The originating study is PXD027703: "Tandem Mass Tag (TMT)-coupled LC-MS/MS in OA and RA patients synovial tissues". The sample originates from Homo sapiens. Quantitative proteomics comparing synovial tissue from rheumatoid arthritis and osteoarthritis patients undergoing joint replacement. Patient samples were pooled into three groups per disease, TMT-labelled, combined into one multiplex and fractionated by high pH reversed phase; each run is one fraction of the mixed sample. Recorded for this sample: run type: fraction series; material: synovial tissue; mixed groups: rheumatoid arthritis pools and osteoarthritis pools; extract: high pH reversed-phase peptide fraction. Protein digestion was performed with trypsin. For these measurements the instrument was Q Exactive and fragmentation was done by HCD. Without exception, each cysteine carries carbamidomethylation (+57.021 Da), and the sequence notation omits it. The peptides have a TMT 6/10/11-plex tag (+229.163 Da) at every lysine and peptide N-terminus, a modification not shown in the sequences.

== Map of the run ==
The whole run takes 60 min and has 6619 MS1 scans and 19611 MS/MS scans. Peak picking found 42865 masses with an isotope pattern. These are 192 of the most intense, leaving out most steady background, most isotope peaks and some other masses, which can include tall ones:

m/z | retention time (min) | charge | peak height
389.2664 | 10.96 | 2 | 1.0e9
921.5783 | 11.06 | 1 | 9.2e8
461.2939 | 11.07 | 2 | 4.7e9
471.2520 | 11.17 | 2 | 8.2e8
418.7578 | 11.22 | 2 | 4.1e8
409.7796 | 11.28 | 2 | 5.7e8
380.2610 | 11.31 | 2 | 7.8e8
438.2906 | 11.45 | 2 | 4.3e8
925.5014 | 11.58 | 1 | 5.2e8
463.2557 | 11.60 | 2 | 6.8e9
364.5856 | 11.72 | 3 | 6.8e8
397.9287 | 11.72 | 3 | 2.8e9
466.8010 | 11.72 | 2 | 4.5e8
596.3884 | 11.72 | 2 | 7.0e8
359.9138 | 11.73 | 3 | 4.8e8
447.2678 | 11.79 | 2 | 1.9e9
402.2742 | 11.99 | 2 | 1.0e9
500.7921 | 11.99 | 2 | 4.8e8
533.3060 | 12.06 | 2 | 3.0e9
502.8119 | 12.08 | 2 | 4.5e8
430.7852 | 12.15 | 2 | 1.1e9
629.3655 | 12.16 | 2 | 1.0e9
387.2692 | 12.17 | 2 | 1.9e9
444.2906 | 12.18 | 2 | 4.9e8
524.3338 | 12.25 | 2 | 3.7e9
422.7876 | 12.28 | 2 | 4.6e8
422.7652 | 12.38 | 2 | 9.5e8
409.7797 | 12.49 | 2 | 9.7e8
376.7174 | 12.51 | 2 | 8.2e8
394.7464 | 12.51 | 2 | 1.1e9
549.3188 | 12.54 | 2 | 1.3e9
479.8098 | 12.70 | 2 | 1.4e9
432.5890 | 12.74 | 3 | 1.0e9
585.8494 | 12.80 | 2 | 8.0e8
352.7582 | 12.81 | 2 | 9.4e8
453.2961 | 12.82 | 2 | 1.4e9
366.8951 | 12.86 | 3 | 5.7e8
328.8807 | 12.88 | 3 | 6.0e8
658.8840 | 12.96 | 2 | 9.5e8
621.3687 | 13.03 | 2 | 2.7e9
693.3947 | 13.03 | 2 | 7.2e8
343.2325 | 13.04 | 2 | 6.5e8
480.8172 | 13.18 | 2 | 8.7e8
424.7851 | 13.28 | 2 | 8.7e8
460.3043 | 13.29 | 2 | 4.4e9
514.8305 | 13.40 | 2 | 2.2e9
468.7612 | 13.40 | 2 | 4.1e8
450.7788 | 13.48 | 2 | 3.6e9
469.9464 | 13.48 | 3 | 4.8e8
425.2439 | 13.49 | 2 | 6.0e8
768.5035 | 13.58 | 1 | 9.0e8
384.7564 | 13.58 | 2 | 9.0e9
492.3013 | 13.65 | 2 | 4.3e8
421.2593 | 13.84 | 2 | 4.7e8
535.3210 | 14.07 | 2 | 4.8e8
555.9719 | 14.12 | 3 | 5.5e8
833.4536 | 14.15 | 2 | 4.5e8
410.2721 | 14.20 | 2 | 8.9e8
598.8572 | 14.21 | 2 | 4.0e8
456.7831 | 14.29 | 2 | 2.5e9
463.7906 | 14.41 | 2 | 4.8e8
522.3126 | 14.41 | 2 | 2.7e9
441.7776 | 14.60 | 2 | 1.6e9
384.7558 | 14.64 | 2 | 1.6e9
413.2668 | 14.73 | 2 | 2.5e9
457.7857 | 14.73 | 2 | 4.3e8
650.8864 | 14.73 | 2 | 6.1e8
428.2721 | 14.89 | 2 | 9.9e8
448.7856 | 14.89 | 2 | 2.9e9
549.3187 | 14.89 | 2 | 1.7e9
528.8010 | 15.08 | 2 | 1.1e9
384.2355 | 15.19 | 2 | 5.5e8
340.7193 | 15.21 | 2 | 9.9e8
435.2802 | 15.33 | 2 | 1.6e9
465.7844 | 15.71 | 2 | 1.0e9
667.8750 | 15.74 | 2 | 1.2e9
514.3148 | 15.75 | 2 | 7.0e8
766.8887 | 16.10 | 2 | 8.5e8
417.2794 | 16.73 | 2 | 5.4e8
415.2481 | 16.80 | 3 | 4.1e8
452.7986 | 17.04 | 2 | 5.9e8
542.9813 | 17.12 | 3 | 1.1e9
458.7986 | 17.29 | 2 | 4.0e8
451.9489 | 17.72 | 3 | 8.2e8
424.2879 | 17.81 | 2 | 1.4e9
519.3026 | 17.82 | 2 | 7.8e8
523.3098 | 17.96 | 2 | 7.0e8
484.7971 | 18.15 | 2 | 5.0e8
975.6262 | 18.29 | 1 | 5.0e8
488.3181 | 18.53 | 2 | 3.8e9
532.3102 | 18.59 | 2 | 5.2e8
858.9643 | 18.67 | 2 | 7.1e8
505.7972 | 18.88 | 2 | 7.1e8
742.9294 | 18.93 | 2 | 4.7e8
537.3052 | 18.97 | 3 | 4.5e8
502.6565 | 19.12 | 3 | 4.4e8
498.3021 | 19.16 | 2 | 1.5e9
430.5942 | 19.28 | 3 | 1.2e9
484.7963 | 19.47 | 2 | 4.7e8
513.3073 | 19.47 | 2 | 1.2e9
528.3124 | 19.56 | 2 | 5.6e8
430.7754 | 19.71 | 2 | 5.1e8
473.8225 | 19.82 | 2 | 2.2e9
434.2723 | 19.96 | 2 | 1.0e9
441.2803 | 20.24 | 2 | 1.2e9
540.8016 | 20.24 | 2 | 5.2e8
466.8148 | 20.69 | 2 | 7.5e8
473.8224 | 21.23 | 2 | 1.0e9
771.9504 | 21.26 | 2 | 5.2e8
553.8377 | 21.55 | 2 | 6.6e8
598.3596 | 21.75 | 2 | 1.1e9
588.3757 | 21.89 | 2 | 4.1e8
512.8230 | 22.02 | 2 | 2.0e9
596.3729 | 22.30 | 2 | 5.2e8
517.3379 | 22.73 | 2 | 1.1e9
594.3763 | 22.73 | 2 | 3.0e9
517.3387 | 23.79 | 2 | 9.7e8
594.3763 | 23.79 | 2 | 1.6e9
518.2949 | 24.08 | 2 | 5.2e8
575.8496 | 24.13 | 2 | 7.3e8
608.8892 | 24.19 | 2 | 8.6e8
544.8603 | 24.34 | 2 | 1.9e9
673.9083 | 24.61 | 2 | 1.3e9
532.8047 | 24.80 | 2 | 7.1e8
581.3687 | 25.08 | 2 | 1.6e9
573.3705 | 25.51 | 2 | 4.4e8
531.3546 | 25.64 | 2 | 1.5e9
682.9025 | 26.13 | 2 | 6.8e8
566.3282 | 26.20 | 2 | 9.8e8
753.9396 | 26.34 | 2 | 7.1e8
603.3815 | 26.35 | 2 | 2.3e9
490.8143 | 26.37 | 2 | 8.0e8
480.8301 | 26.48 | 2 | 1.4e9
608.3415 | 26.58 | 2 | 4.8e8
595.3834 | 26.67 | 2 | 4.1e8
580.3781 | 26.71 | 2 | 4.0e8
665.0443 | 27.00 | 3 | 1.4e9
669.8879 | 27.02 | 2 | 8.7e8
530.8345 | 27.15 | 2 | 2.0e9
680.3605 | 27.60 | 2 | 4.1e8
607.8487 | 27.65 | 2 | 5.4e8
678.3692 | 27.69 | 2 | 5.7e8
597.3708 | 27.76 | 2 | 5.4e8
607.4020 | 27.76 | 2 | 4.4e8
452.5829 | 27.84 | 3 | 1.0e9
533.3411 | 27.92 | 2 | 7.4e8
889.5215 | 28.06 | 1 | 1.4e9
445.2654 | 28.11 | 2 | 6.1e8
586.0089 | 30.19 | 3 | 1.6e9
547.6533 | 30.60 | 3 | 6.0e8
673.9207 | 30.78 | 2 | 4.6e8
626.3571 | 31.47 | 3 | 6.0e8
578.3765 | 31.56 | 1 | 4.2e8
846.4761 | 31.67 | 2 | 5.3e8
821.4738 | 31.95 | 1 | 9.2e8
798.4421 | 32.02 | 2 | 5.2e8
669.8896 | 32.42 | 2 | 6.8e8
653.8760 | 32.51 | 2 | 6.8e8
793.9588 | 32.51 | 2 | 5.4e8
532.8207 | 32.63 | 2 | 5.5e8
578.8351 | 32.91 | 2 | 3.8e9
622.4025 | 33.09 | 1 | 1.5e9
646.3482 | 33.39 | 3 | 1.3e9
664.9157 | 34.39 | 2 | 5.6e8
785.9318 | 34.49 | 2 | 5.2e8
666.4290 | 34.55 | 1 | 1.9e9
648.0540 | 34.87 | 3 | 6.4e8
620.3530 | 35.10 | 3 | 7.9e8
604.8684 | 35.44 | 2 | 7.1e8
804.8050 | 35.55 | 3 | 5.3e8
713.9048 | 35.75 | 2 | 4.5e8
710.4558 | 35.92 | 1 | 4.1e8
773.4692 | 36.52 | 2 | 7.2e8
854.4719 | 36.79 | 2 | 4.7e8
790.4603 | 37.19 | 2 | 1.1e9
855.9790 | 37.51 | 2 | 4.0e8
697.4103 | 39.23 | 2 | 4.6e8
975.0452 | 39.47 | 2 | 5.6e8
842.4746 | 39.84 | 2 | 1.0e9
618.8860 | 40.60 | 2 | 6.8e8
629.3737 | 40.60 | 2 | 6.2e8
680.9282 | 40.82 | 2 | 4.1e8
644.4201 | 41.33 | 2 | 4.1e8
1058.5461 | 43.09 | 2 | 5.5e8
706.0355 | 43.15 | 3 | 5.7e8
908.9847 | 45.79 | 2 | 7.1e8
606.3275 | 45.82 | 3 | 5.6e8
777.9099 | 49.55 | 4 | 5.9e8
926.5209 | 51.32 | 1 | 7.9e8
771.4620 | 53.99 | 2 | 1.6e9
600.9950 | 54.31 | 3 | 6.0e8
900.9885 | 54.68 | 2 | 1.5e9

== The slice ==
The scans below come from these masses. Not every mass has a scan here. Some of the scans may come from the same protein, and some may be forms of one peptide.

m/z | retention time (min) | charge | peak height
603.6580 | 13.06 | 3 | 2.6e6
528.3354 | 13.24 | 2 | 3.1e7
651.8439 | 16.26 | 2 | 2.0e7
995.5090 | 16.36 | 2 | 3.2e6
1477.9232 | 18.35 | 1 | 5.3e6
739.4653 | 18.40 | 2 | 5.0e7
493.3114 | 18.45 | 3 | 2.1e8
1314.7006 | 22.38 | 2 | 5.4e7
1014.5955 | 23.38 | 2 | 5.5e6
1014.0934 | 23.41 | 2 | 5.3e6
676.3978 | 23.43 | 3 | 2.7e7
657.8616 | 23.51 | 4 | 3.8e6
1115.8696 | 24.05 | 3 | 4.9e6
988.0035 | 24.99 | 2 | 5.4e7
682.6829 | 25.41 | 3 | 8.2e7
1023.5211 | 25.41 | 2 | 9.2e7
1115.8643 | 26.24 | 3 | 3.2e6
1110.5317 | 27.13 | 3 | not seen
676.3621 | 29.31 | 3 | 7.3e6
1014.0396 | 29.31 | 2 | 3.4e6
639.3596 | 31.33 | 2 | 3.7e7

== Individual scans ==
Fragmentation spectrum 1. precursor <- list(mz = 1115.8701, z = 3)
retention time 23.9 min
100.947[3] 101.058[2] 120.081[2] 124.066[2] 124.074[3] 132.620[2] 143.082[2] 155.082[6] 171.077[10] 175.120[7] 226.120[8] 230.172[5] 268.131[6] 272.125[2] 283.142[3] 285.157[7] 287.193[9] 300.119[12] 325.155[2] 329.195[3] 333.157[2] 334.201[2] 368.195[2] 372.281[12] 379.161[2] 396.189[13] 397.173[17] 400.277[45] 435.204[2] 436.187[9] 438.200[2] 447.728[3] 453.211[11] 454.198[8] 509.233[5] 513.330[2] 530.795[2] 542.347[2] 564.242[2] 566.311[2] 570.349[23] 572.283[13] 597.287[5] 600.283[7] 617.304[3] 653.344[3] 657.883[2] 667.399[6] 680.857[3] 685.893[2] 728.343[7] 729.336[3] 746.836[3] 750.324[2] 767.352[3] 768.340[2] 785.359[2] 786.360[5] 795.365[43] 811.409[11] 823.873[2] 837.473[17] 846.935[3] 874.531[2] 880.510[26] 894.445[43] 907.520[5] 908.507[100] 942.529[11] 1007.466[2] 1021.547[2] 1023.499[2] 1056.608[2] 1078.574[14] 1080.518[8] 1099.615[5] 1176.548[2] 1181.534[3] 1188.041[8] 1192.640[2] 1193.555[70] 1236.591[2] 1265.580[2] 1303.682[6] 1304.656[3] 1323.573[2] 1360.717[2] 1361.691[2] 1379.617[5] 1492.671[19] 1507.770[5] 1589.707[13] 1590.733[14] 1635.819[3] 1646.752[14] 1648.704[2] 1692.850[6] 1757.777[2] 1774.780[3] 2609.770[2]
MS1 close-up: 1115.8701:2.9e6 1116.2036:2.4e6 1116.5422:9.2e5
Assignments:
175.120,y1 +R
329.195,y3 +GP
287.193,b1 +G
400.277,b2 +L
513.330,b3 +P[Oxidation]
570.349,b4 +G
667.399,b5 +P
837.473,b7 +P[Oxidation]G
908.507,b8 +A
1021.547,b9 +P[Oxidation]
1078.574,b10 +G
1303.682,b12 +PQ
1360.717,b13 +G
1507.770,b14 +F
1635.819,b15 +Q
1692.850,b16 +G
566.311,y6-CH4SO
894.445,y10-CH4SO
1080.518,y12-CH4SO
564.242,y12-NH3++
1193.555,y13-CH4SO
1492.671,y16-CH4SO
1646.752,y18-CH4SO
1379.617,y29-H2O++
372.281,a2
880.510,a8
268.131,int P[Oxidation]GP
283.142,int GPQ
300.119,int P[Oxidation]GE
333.157,int QGF
396.189,int P[Oxidation]GPQ
397.173,int PP[Oxidation]GE
438.200,int P[Oxidation]GPP[Oxidation]G
453.211,int P[Oxidation]GPQG
509.233,int P[Oxidation]GPP[Oxidation]GA
600.283,int P[Oxidation]GPQGF
120.081,imm F
230.172,tag ion
Putative peptide: GLP[Oxidation]GPP[Oxidation]GAP[Oxidation]GPQGFQGPP[Oxidation]GEP[Oxidation]GEP[Oxidation]GASGPM[Oxidation]GPR, 20%; alternatively GLP[Oxidation]GPP[Oxidation]GAP[Oxidation]GPQGFQGP[Oxidation]P[Oxidation]GEP[Oxidation]GEP[Oxidation]GASGPMGPR, 10%
These differ only in where the modification sits.
Source protein: Collagen alpha-1(I) chain (COL1A1, P02452), if the peptide is right

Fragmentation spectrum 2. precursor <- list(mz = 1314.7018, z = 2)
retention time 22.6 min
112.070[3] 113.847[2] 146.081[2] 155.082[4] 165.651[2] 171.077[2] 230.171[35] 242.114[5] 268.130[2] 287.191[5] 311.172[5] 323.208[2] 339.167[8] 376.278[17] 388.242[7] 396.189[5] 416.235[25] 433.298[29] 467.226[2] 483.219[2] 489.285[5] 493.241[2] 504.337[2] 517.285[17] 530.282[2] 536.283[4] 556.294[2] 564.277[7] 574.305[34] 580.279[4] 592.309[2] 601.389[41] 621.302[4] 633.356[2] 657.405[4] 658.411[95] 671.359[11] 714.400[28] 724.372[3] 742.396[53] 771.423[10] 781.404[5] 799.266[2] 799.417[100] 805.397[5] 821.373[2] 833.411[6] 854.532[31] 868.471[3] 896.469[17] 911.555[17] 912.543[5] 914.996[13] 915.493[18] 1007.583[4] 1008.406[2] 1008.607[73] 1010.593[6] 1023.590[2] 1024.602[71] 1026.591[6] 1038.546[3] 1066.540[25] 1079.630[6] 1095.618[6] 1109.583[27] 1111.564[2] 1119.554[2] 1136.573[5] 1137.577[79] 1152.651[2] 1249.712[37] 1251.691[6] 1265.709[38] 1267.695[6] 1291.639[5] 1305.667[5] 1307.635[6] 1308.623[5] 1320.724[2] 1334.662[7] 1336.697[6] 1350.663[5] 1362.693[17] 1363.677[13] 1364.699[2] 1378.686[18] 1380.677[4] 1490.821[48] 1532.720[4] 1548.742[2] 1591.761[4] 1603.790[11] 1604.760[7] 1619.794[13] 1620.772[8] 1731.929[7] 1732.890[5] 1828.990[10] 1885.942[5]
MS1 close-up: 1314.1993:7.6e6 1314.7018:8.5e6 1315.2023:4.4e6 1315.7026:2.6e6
Assignments: none
Putative peptide: no reliable match

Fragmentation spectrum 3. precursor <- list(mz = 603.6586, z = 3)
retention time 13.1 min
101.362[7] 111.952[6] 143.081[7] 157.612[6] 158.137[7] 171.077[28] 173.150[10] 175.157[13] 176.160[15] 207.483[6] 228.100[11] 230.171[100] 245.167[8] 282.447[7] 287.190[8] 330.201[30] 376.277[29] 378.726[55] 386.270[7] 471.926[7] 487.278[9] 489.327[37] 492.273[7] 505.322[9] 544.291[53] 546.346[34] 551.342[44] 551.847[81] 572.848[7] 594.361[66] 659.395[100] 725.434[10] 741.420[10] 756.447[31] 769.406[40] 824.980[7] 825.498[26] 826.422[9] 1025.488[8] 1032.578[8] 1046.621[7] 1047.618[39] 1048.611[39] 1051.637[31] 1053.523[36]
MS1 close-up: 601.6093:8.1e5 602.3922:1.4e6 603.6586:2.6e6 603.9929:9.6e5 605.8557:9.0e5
Assignments:
376.277,y1 +K
489.327,y2 +P[Oxidation]
245.167,y2++
546.346,y3 +G
659.395,y4 +P[Oxidation]
330.201,y4++
756.447,y5 +P
378.726,y5++
492.273,y8++ +P[Oxidation]GG
287.190,b1 +G
487.278,b3 +P[Oxidation]S
544.291,b4 +G
769.406,b6 +PQ
826.422,b7 +G
1053.523,b10 +P[Oxidation]GG
143.081,int GP[Oxidation]-CO
171.077,int GP[Oxidation]
228.100,int GP[Oxidation]G
230.171,tag ion
Putative peptide: GP[Oxidation]SGPQGP[Oxidation]GGPP[Oxidation]GP[Oxidation]K, 70%
Source protein: Collagen alpha-1(I) chain (COL1A1, P02452), if the peptide is right

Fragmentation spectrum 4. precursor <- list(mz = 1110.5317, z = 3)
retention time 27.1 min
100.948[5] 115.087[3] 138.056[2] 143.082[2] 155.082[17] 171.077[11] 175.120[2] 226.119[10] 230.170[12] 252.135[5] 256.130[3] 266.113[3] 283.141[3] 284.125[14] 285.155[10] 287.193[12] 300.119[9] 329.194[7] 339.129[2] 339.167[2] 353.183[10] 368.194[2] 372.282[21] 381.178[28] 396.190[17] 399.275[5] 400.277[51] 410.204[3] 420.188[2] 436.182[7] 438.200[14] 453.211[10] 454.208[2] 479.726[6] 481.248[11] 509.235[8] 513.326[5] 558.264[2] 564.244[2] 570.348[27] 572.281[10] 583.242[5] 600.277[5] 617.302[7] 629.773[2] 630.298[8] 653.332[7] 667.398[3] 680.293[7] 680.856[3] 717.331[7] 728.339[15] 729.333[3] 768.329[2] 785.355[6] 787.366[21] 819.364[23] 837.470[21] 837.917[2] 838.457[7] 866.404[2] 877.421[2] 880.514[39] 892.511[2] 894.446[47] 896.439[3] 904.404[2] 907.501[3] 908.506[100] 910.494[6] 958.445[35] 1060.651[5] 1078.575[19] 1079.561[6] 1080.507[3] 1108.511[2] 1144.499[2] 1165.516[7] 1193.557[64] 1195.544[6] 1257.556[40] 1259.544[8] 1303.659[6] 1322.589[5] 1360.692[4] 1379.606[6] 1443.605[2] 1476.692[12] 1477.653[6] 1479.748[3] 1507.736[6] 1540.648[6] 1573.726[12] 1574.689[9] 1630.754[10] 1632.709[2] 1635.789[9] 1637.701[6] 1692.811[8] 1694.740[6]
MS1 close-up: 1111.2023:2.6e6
Assignments:
175.120,y1 +R
329.194,y3 +GP
630.298,y6 +GPM[Oxidation]
717.331,y7 +S
958.445,y10 +P[Oxidation]GA
479.726,y10++
1144.499,y12 +GE
1257.556,y13 +P[Oxidation]
1443.605,y15 +GE
1540.648,y16 +P
1637.701,y17 +P
819.364,y17++
1694.740,y18 +G
287.193,b1 +G
400.277,b2 +L
513.326,b3 +P[Oxidation]
570.348,b4 +G
667.398,b5 +P
837.470,b7 +P[Oxidation]G
908.506,b8 +A
1078.575,b10 +P[Oxidation]G
1360.692,b13 +PQG
894.446,y10-CH4SO
1080.507,y12-CH4SO
564.244,y12-NH3++
1193.557,y13-CH4SO
1573.726,y17-CH4SO
787.366,y17-CH4SO++
1630.754,y18-CH4SO
372.282,a2
880.514,a8
143.082,int P[Oxidation]G-CO
155.082,int GP
171.077,int P[Oxidation]G
226.119,int PQ
252.135,int GPP
266.113,int PGE-H2O
283.141,int GPQ
284.125,int PGE
300.119,int GEP[Oxidation]
339.167,int PP[Oxidation]GA
381.178,int P[Oxidation]GPP[Oxidation]
396.190,int P[Oxidation]GPQ
438.200,int P[Oxidation]GPP[Oxidation]G
453.211,int P[Oxidation]GPQG
509.235,int P[Oxidation]GPP[Oxidation]GA
558.264,int PQGFQ
600.277,int P[Oxidation]GPQGF
230.170,tag ion
Putative peptide: GLP[Oxidation]GPP[Oxidation]GAP[Oxidation]GPQGFQGPPGEP[Oxidation]GEP[Oxidation]GASGPM[Oxidation]GPR, 65%; alternatively GLP[Oxidation]GPP[Oxidation]GAP[Oxidation]GPQGFQGPPGEP[Oxidation]GEP[Oxidation]GASGP[Oxidation]MGPR, 10%
These differ only in where the modification sits.
Source protein: Collagen alpha-1(I) chain (COL1A1, P02452), if the peptide is right

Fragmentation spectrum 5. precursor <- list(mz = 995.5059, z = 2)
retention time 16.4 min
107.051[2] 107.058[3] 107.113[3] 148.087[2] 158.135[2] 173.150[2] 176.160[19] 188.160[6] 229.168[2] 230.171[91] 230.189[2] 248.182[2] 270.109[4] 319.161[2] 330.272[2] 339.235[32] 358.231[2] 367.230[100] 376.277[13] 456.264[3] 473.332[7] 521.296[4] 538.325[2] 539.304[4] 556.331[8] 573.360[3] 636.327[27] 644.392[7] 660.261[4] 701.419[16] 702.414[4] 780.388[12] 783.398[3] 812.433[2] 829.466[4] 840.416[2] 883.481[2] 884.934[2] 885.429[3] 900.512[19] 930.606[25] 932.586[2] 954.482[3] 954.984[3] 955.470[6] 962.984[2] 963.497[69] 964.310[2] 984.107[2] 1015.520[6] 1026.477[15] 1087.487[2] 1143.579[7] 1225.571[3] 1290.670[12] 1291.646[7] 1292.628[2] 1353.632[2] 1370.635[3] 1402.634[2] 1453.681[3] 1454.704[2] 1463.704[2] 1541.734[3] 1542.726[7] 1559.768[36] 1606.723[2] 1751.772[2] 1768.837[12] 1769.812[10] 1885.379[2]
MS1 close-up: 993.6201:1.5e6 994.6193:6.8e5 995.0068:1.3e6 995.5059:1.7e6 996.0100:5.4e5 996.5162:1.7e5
Assignments:
376.277,y1 +K
367.230,b1 +H
521.296,b3 +PG
636.327,b4 +D
783.398,b5 +F
840.416,b6 +G
1026.477,b8 +AD
1225.571,b10 +AQ
1353.632,b12 +GA
644.392,y4-CH4SO
829.466,y6-CH4SO
1606.723,y14-NH3
339.235,a1
963.497,prec-CH4SO++
270.109,int PGD
230.171,tag ion
Putative peptide: HPGDFGADAQGAM[Oxidation]NK, 90%
Source protein: Myoglobin (MB, P02144)

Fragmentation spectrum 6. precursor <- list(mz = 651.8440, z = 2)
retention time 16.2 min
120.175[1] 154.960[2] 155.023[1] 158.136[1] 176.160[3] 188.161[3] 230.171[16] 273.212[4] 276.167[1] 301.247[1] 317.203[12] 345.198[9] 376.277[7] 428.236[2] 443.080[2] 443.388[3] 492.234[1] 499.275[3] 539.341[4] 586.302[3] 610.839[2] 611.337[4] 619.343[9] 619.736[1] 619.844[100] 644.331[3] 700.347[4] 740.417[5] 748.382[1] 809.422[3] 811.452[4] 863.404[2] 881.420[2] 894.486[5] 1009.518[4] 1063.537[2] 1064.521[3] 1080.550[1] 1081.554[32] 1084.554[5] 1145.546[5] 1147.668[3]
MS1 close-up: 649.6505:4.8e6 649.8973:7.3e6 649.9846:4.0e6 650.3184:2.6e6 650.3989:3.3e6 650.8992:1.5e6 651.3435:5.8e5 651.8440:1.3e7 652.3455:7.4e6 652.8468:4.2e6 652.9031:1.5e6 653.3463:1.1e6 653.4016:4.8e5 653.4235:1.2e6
Assignments:
376.277,y1 +K
539.341,y2 +Y
740.417,y4 +SN
811.452,y5 +A
345.198,b1 +D
492.234,b2 +M[Oxidation]
894.486,y6-CH4SO
428.236,b2-CH4SO
499.275,b3-CH4SO
586.302,b4-CH4SO
700.347,b5-CH4SO
317.203,a1
619.844,prec-CH4SO++
230.171,tag ion
Putative peptide: DM[Oxidation]ASNYK, 98%
Source protein: Myoglobin (MB, P02144)

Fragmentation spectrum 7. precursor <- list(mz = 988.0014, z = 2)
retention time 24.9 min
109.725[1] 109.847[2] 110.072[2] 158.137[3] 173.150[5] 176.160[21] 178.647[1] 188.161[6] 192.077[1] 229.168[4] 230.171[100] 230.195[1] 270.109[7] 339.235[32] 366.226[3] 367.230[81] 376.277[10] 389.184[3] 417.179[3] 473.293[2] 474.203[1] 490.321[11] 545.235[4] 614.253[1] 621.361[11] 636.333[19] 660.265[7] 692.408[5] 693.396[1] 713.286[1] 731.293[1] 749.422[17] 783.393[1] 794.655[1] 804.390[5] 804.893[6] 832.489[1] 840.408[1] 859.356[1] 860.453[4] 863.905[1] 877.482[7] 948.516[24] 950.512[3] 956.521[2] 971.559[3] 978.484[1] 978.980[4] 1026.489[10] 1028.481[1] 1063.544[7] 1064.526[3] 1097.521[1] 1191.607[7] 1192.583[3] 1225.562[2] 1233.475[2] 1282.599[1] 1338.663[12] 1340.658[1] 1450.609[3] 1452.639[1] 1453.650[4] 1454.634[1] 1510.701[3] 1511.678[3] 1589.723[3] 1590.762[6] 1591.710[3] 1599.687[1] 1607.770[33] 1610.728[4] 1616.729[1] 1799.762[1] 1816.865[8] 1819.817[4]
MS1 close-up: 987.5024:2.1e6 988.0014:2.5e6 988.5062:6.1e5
Assignments:
376.277,y1 +K
490.321,y2 +N
621.361,y3 +M
692.408,y4 +A
749.422,y5 +G
877.482,y6 +Q
948.516,y7 +A
1063.544,y8 +D
1191.607,y10 +GA
1338.663,y11 +F
1510.701,y13 +GD
1607.770,y14 +P
804.390,y14++
367.230,b1 +H
636.333,b4 +PGD
783.393,b5 +F
840.408,b6 +G
1026.489,b8 +AD
1097.521,b9 +A
1282.599,b11 +QG
473.293,y2-NH3
860.453,y6-NH3
1590.762,y14-NH3
339.235,a1
978.484,prec-H2O++
978.980,prec-NH3++
270.109,int PGD
417.179,int PGDF
474.203,int PGDFG
545.235,int PGDFGA
110.072,imm H
230.171,tag ion
804.893,y14++ 13C
Putative peptide: HPGDFGADAQGAMNK selected as M+1, 99%
Source protein: Myoglobin (MB, P02144)

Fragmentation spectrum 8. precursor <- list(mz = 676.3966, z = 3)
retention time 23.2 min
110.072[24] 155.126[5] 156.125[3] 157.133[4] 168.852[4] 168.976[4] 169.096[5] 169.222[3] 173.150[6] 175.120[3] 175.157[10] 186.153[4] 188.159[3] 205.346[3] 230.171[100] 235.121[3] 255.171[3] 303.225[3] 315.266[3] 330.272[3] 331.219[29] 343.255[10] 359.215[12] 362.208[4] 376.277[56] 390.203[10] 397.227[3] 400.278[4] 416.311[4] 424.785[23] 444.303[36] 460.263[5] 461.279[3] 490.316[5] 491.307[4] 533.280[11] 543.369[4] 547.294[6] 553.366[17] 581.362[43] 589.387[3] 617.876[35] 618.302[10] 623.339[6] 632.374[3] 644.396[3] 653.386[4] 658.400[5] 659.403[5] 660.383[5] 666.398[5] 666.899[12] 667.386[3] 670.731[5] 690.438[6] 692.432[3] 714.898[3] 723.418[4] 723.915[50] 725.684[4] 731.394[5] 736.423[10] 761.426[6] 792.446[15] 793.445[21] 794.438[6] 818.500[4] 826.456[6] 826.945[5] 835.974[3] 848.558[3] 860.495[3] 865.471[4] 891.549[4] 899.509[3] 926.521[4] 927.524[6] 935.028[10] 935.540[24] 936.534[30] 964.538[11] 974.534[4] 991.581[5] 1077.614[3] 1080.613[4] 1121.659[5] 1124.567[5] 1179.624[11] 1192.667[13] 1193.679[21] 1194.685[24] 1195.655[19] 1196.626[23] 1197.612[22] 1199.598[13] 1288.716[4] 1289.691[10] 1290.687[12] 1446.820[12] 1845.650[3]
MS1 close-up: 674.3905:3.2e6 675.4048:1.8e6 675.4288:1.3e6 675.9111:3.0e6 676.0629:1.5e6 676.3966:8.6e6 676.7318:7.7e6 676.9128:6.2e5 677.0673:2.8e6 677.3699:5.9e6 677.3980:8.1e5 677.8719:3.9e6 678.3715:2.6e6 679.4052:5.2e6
Assignments:
376.277,y1 +K
491.307,y2 +D
848.558,y3 +K
424.785,y3++
1121.659,y6 +GTD
617.876,y7++ +L
1446.820,y9 +PD
723.915,y9++
792.446,y10++ +H
331.219,b1 +T
444.303,b2 +L
581.362,b3 +H
793.445,b5 +PD
397.227,b5++
1179.624,b9
826.456,b11++ +KD
303.225,a1
416.311,a2
553.366,a3
110.072,imm H
230.171,tag ion
Putative peptide: TLHPDLGTDKDK, 99%
Source protein: L-lactate dehydrogenase A chain (LDHA, P00338)
Another precursor seems to contribute: CVEISCK, 2+, precursor 677.37. Ions: y3 623.339, b4 731.394, y4 736.423, y5 865.471, y6 964.538

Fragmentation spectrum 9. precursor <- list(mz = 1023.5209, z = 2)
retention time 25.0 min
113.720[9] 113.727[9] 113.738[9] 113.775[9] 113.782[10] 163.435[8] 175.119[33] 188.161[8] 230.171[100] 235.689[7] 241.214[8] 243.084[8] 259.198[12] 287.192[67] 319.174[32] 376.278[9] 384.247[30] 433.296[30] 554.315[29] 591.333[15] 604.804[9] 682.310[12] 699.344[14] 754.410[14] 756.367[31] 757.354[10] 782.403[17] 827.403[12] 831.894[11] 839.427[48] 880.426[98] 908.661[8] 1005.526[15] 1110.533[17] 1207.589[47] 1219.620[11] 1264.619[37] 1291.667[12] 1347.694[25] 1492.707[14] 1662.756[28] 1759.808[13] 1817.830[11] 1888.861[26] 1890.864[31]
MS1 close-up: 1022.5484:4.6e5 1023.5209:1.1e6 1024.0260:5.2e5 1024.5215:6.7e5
Assignments:
175.119,y1 +R
319.174,y3 +SG
699.344,y7
756.367,y8 +G
827.403,y9 +A
1207.589,y13
1264.619,y14 +G
1492.707,y16 +PM
831.894,y18++ +P[Oxidation]G
880.426,y19++ +P
287.192,b1 +G
384.247,b2 +P
554.315,b4 +P[Oxidation]G
782.403,b6 +PM
839.427,b7 +G
1219.620,b11
1347.694,b13 +AG
682.310,y7-NH3
259.198,a1
754.410,a6
230.171,tag ion
Putative peptide: GPP[Oxidation]GPMGPP[Oxidation]GLAGPPGESGR, 70%
Source protein: Collagen alpha-1(I) chain (COL1A1, P02452), if the peptide is right

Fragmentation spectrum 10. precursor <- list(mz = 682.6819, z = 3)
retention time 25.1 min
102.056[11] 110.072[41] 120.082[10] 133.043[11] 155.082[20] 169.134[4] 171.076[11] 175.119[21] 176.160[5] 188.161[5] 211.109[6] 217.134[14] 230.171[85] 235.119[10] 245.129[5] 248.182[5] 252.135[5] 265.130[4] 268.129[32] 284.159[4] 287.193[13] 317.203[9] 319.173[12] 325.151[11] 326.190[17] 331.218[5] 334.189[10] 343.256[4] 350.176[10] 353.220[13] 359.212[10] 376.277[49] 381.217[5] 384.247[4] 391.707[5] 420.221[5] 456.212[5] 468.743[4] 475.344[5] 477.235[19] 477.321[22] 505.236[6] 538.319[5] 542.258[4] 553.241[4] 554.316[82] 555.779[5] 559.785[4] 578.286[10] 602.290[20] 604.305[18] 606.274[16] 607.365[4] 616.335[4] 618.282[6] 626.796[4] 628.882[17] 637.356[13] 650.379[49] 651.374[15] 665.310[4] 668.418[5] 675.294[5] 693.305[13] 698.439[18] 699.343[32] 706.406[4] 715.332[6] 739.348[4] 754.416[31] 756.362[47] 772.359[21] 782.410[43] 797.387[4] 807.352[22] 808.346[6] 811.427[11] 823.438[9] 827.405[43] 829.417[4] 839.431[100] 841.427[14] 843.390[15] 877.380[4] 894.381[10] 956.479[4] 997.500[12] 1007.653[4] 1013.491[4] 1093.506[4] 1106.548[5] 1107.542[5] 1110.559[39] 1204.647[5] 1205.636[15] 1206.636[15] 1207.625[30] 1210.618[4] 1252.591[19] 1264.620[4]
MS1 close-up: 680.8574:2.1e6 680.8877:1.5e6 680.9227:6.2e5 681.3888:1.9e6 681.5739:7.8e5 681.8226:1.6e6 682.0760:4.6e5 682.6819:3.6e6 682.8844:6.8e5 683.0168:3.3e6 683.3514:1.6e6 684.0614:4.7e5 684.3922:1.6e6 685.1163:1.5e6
Assignments:
175.119,y1 +R
319.173,y3 +SG
505.236,y5 +GE
602.290,y6 +P
699.343,y7 +P
350.176,y7++
756.362,y8 +G
827.405,y9 +A
997.500,y11 +GL
1110.559,y12 +P[Oxidation]
555.779,y12++
1207.625,y13 +P
604.305,y13++
1264.620,y14 +G
287.193,b1 +G
384.247,b2 +P
554.316,b4 +P[Oxidation]G
651.374,b5 +P
782.410,b6 +M
839.431,b7 +G
1106.548,b10 +PP[Oxidation]G
739.348,y8-NH3
754.416,a6
252.135,int GPP
268.129,int PP[Oxidation]G
284.159,int P[Oxidation]GL
325.151,int GPP[Oxidation]G
381.217,int PP[Oxidation]GL
553.241,int PP[Oxidation]GPMG
102.056,imm E
230.171,tag ion
1107.542,b10 13C
Putative peptide: GPP[Oxidation]GPMGPP[Oxidation]GLAGPPGESGR, 70%
Source protein: Collagen alpha-1(I) chain (COL1A1, P02452), if the peptide is right

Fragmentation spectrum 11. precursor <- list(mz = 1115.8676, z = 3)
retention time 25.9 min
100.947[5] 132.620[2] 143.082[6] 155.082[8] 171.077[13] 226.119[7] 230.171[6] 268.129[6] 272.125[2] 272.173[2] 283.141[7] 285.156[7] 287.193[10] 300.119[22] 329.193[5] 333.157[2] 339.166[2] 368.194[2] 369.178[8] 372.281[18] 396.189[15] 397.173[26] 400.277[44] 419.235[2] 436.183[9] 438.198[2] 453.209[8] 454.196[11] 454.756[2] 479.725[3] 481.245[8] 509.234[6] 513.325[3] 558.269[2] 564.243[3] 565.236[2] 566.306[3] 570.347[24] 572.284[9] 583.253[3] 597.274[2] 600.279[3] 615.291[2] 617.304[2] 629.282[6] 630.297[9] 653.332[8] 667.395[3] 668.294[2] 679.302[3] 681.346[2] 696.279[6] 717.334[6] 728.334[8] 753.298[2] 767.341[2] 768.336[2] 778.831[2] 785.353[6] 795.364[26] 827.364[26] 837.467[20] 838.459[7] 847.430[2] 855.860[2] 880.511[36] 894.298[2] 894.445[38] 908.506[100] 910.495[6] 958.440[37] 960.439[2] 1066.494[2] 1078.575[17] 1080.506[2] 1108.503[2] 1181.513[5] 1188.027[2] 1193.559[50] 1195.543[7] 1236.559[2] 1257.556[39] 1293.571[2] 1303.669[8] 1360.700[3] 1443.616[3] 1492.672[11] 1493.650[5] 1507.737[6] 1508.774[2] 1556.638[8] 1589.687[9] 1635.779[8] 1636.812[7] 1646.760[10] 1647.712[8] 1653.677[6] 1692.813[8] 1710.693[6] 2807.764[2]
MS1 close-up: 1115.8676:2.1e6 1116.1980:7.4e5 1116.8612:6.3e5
Assignments:
272.173,y2 +PR
329.193,y3 +G
630.297,y6 +GPM[Oxidation]
717.334,y7 +S
958.440,y10 +P[Oxidation]GA
479.725,y10++
1257.556,y13 +P[Oxidation]GE
629.282,y13++
1443.616,y15 +GE
778.831,y16++ +P[Oxidation]
827.364,y17++ +P
855.860,y18++ +G
287.193,b1 +G
400.277,b2 +L
513.325,b3 +P[Oxidation]
570.347,b4 +G
667.395,b5 +P
837.467,b7 +P[Oxidation]G
908.506,b8 +A
1078.575,b10 +P[Oxidation]G
1303.669,b12 +PQ
1360.700,b13 +G
566.306,y6-CH4SO
894.445,y10-CH4SO
1080.506,y12-CH4SO
564.243,y12-NH3++
1193.559,y13-CH4SO
1492.672,y16-CH4SO
795.364,y17-CH4SO++
372.281,a2
880.511,a8
143.082,int P[Oxidation]G-CO
155.082,int GP
171.077,int P[Oxidation]G
226.119,int PQ
268.129,int P[Oxidation]GP
283.141,int GPQ
300.119,int P[Oxidation]GE
333.157,int QGF
339.166,int PP[Oxidation]GA
396.189,int P[Oxidation]GPQ
397.173,int PP[Oxidation]GE
438.198,int P[Oxidation]GPP[Oxidation]G
453.209,int P[Oxidation]GPQG
509.234,int P[Oxidation]GPP[Oxidation]GA
558.269,int PQGFQ
600.279,int P[Oxidation]GPQGF
615.291,int PQGFQG
230.171,tag ion
Putative peptide: GLP[Oxidation]GPP[Oxidation]GAP[Oxidation]GPQGFQGPP[Oxidation]GEP[Oxidation]GEP[Oxidation]GASGPM[Oxidation]GPR, 65%; alternatively GLP[Oxidation]GPP[Oxidation]GAP[Oxidation]GPQGFQGPP[Oxidation]GEP[Oxidation]GEP[Oxidation]GASGP[Oxidation]MGPR, 5%
These differ only in where the modification sits.
Source protein: Collagen alpha-1(I) chain (COL1A1, P02452), if the peptide is right

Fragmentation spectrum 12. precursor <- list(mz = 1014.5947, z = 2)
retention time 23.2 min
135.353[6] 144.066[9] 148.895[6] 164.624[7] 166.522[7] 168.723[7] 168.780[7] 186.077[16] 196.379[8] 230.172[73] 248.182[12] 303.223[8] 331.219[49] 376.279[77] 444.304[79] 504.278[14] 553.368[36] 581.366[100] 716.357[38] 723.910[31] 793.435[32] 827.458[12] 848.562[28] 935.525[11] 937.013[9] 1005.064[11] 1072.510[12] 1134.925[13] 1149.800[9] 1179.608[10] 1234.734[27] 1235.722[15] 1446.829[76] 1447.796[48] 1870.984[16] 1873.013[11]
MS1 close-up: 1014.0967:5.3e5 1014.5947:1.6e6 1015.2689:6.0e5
Assignments:
376.279,y1 +K
848.562,y3 +KD
1234.734,y7
1446.829,y9 +PD
723.910,y9++
331.219,b1 +T
444.304,b2 +L
581.366,b3 +H
793.435,b5 +PD
1179.608,b9
303.223,a1
553.368,a3
230.172,tag ion
Putative peptide: TLHPDLGTDKDK selected as M+1, 99%
Source protein: L-lactate dehydrogenase A chain (LDHA, P00338)

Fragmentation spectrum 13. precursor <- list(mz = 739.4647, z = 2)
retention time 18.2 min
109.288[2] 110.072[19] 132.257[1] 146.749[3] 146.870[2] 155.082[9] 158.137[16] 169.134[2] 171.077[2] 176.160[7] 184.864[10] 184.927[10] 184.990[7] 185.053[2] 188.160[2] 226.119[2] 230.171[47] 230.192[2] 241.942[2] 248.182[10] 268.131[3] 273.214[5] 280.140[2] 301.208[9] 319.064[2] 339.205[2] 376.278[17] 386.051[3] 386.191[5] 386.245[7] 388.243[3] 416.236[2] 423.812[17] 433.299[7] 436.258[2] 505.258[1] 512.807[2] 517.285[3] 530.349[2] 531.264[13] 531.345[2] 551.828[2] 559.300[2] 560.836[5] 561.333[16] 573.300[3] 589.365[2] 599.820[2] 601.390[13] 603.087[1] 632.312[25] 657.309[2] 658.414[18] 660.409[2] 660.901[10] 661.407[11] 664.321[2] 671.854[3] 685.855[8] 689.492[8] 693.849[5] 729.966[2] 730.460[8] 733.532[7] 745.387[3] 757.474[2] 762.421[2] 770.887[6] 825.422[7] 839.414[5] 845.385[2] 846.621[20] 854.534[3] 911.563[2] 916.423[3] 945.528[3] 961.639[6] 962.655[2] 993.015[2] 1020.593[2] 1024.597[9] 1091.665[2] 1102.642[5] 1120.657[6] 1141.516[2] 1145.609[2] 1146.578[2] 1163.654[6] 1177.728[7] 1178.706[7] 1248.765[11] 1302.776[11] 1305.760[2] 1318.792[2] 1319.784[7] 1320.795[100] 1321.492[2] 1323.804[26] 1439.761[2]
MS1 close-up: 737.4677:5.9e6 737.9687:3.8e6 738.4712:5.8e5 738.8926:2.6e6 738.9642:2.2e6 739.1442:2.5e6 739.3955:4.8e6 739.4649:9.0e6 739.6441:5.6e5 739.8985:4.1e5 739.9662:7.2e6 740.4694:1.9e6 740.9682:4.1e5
Assignments:
376.278,y1 +K
733.532,y2 +K
846.621,y3 +L
961.639,y4 +D
1177.728,y6 +SE
589.365,y6++
301.208,b1 +A
388.243,b2 +S
517.285,b3 +E
632.312,b4 +D
745.387,b5 +L
1102.642,b6 +K
551.828,b6++
273.214,a1
730.460,prec-H2O++
230.171,tag ion
Putative peptide: ASEDLKK, 99%
Source protein: Myoglobin (MB, P02144)

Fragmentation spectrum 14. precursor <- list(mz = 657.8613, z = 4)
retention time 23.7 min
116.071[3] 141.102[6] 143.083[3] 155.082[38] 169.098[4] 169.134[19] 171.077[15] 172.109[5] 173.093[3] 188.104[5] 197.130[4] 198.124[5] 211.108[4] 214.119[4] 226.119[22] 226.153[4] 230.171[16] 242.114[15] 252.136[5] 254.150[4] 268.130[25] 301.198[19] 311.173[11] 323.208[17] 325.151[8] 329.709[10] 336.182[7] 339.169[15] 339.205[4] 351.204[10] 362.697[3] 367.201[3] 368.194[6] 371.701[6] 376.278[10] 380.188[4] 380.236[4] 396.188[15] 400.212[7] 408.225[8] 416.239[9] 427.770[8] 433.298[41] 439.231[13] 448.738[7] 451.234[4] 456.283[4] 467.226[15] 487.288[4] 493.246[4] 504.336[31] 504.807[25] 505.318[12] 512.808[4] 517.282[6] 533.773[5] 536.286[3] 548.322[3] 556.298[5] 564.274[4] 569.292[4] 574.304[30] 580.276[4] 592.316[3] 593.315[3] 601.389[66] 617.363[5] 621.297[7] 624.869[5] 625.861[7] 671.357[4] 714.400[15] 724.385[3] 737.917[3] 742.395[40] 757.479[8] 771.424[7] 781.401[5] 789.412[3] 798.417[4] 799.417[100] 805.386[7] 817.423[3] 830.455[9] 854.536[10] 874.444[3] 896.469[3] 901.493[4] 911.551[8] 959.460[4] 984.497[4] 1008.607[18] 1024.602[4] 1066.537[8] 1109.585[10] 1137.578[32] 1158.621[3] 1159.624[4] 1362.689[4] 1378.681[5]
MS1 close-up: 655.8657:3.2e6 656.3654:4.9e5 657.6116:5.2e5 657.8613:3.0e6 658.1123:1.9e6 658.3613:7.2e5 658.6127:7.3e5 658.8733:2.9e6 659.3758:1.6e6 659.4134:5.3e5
Assignments:
376.278,y1 +K
505.318,y2 +E
416.239,b2 +GE
517.282,b3 +T
574.304,b4 +G
671.357,b5 +P
742.395,b6 +A
799.417,b7 +G
1109.585,b10 +RPG
556.298,b4-H2O
724.385,b6-H2O
781.401,b7-H2O
714.400,a6
771.424,a7
226.119,int GPA
252.136,int GPP
254.150,int VGP
351.204,int VGPP
230.171,tag ion
Putative peptide: GETGPAGRPGEVGPPGPPGPAGEK selected as M+2, 70%; alternatively GETGPAGPRGEVGPPGPPGPAGEK selected as M+2, 15%
Two adjacent residues could be the other way round.
Source protein: Collagen alpha-1(I) chain (COL1A1, P02452), if the peptide is right

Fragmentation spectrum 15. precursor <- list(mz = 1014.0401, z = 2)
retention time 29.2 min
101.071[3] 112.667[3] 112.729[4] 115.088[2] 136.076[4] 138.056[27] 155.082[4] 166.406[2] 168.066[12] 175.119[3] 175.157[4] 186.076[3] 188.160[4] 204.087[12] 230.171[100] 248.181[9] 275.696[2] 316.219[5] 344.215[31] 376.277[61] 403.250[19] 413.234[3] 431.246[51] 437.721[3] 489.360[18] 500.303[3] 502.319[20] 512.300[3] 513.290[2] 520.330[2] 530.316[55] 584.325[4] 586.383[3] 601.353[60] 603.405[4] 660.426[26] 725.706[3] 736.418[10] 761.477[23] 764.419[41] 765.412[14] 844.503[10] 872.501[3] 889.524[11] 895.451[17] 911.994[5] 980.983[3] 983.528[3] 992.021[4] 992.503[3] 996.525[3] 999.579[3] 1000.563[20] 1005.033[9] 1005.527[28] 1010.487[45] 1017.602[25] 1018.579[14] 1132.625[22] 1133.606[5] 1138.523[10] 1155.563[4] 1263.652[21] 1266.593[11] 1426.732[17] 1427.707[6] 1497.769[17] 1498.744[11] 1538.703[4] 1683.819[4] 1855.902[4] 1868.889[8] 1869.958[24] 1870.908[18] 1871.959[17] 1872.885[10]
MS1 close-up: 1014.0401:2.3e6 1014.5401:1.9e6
Assignments:
376.277,y1 +K
489.360,y2 +L
603.405,y3 +N
660.426,y4 +G
761.477,y5 +T
889.524,y6 +Q
1017.602,y7 +Q
1132.625,y8 +D
1263.652,y9 +M
1426.732,y10 +Y
1497.769,y11 +A
344.215,b1 +N
431.246,b2 +S
530.316,b3 +V
601.353,b4 +A
764.419,b5 +Y
895.451,b6 +M
1010.487,b7 +D
1138.523,b8 +Q
1266.593,b9 +Q
1538.703,b12 +TGN
586.383,y3-NH3
872.501,y6-NH3
999.579,y7-H2O
1000.563,y7-NH3
500.303,y7-H2O++
413.234,b2-H2O
512.300,b3-H2O
513.290,b3-NH3
584.325,b4-NH3
316.219,a1
403.250,a2
502.319,a3
736.418,a5
1005.033,prec-H2O++
1005.527,prec-NH3++
101.071,imm Q
136.076,imm Y
230.171,tag ion
Putative peptide: NSVAYMDQQTGNLK, 99%
Source protein: Collagen alpha-1(I) chain (COL1A1, P02452)

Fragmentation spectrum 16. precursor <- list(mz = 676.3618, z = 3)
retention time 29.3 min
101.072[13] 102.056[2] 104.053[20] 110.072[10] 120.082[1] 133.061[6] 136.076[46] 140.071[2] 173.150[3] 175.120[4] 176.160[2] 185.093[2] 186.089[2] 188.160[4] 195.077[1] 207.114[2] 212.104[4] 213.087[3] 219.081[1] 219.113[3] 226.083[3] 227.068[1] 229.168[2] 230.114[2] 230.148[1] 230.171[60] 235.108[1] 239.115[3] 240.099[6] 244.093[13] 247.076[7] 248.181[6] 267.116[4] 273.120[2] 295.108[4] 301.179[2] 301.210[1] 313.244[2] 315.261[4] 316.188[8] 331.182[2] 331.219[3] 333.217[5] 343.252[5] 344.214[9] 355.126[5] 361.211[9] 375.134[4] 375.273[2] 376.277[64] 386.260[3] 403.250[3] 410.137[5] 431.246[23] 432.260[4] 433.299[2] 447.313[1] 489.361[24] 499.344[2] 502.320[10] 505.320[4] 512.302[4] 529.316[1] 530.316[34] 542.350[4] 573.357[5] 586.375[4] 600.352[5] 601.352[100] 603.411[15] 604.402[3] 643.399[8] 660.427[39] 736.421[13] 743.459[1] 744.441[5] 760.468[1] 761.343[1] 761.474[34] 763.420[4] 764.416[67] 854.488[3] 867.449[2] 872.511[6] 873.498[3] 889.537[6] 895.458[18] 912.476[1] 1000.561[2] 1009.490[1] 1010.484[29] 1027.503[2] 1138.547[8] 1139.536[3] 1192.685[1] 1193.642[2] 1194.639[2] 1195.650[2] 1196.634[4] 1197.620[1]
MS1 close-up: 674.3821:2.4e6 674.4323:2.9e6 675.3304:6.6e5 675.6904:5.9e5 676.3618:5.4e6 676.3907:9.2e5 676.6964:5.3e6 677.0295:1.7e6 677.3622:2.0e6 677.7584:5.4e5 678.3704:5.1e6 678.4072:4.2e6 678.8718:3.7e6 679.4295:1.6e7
Same neutral mass as scan 15, at another charge and at about the same time. Shared peaks include that scan's b6, b7, b8, y1, y2, y4, y5 and y6.
Assignments:
376.277,y1 +K
489.361,y2 +L
660.427,y4 +GN
761.474,y5 +T
889.537,y6 +Q
344.214,b1 +N
431.246,b2 +S
530.316,b3 +V
601.352,b4 +A
764.416,b5 +Y
895.458,b6 +M
1010.484,b7 +D
1138.547,b8 +Q
586.375,y3-NH3
643.399,y4-NH3
743.459,y5-H2O
744.441,y5-NH3
872.511,y6-NH3
1000.561,y7-NH3
512.302,b3-H2O
403.250,a2
502.320,a3
573.357,a4
736.421,a5
207.114,int AY-CO
212.104,int QT-H2O
219.081,int MD-CO
230.114,int QT
235.108,int AY
244.093,int DQ
247.076,int MD
273.120,int TGN
375.134,int MDQ
410.137,int YMD
101.072,imm Q
104.053,imm M
136.076,imm Y
230.171,tag ion
Putative peptide: NSVAYMDQQTGNLK, 99%
Source protein: Collagen alpha-1(I) chain (COL1A1, P02452)

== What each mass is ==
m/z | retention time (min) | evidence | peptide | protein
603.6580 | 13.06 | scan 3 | GP[Oxidation]SGPQGP[Oxidation]GGPP[Oxidation]GP[Oxidation]K (uncertain) | COL1A1, if the peptide is right
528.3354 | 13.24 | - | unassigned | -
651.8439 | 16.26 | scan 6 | DM[Oxidation]ASNYK | MB
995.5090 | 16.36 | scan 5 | HPGDFGADAQGAM[Oxidation]NK | MB
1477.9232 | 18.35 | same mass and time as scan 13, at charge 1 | ASEDLKK | MB
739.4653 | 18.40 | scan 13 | ASEDLKK | MB
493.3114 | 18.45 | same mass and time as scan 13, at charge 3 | ASEDLKK | MB
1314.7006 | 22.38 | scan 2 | unassigned | -
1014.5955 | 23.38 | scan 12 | TLHPDLGTDKDK selected as M+1 | LDHA
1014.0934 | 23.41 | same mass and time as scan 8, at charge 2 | TLHPDLGTDKDK | LDHA
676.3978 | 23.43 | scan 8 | TLHPDLGTDKDK | LDHA
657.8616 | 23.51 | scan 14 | GETGPAGRPGEVGPPGPPGPAGEK selected as M+2 (uncertain) | COL1A1, if the peptide is right
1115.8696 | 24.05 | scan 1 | GLP[Oxidation]GPP[Oxidation]GAP[Oxidation]GPQGFQGPP[Oxidation]GEP[Oxidation]GEP[Oxidation]GASGPM[Oxidation]GPR (only a guess) | COL1A1, if the peptide is right
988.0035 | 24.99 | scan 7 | HPGDFGADAQGAMNK selected as M+1 | MB
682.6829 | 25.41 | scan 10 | GPP[Oxidation]GPMGPP[Oxidation]GLAGPPGESGR (uncertain) | COL1A1, if the peptide is right
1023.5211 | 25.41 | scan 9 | GPP[Oxidation]GPMGPP[Oxidation]GLAGPPGESGR (uncertain) | COL1A1, if the peptide is right
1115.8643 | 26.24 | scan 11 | GLP[Oxidation]GPP[Oxidation]GAP[Oxidation]GPQGFQGPP[Oxidation]GEP[Oxidation]GEP[Oxidation]GASGPM[Oxidation]GPR (uncertain) | COL1A1, if the peptide is right
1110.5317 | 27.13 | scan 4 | GLP[Oxidation]GPP[Oxidation]GAP[Oxidation]GPQGFQGPPGEP[Oxidation]GEP[Oxidation]GASGPM[Oxidation]GPR (uncertain) | COL1A1, if the peptide is right
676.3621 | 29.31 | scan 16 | NSVAYMDQQTGNLK | COL1A1
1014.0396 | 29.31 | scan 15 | NSVAYMDQQTGNLK | COL1A1
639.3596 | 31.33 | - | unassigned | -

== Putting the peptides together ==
- Scans 5, 6, 7 and 13: 3 peptides of Myoglobin (MB, P02144). These scans cover residues 58-64, 120-134 and 142-148 of its 154 residues.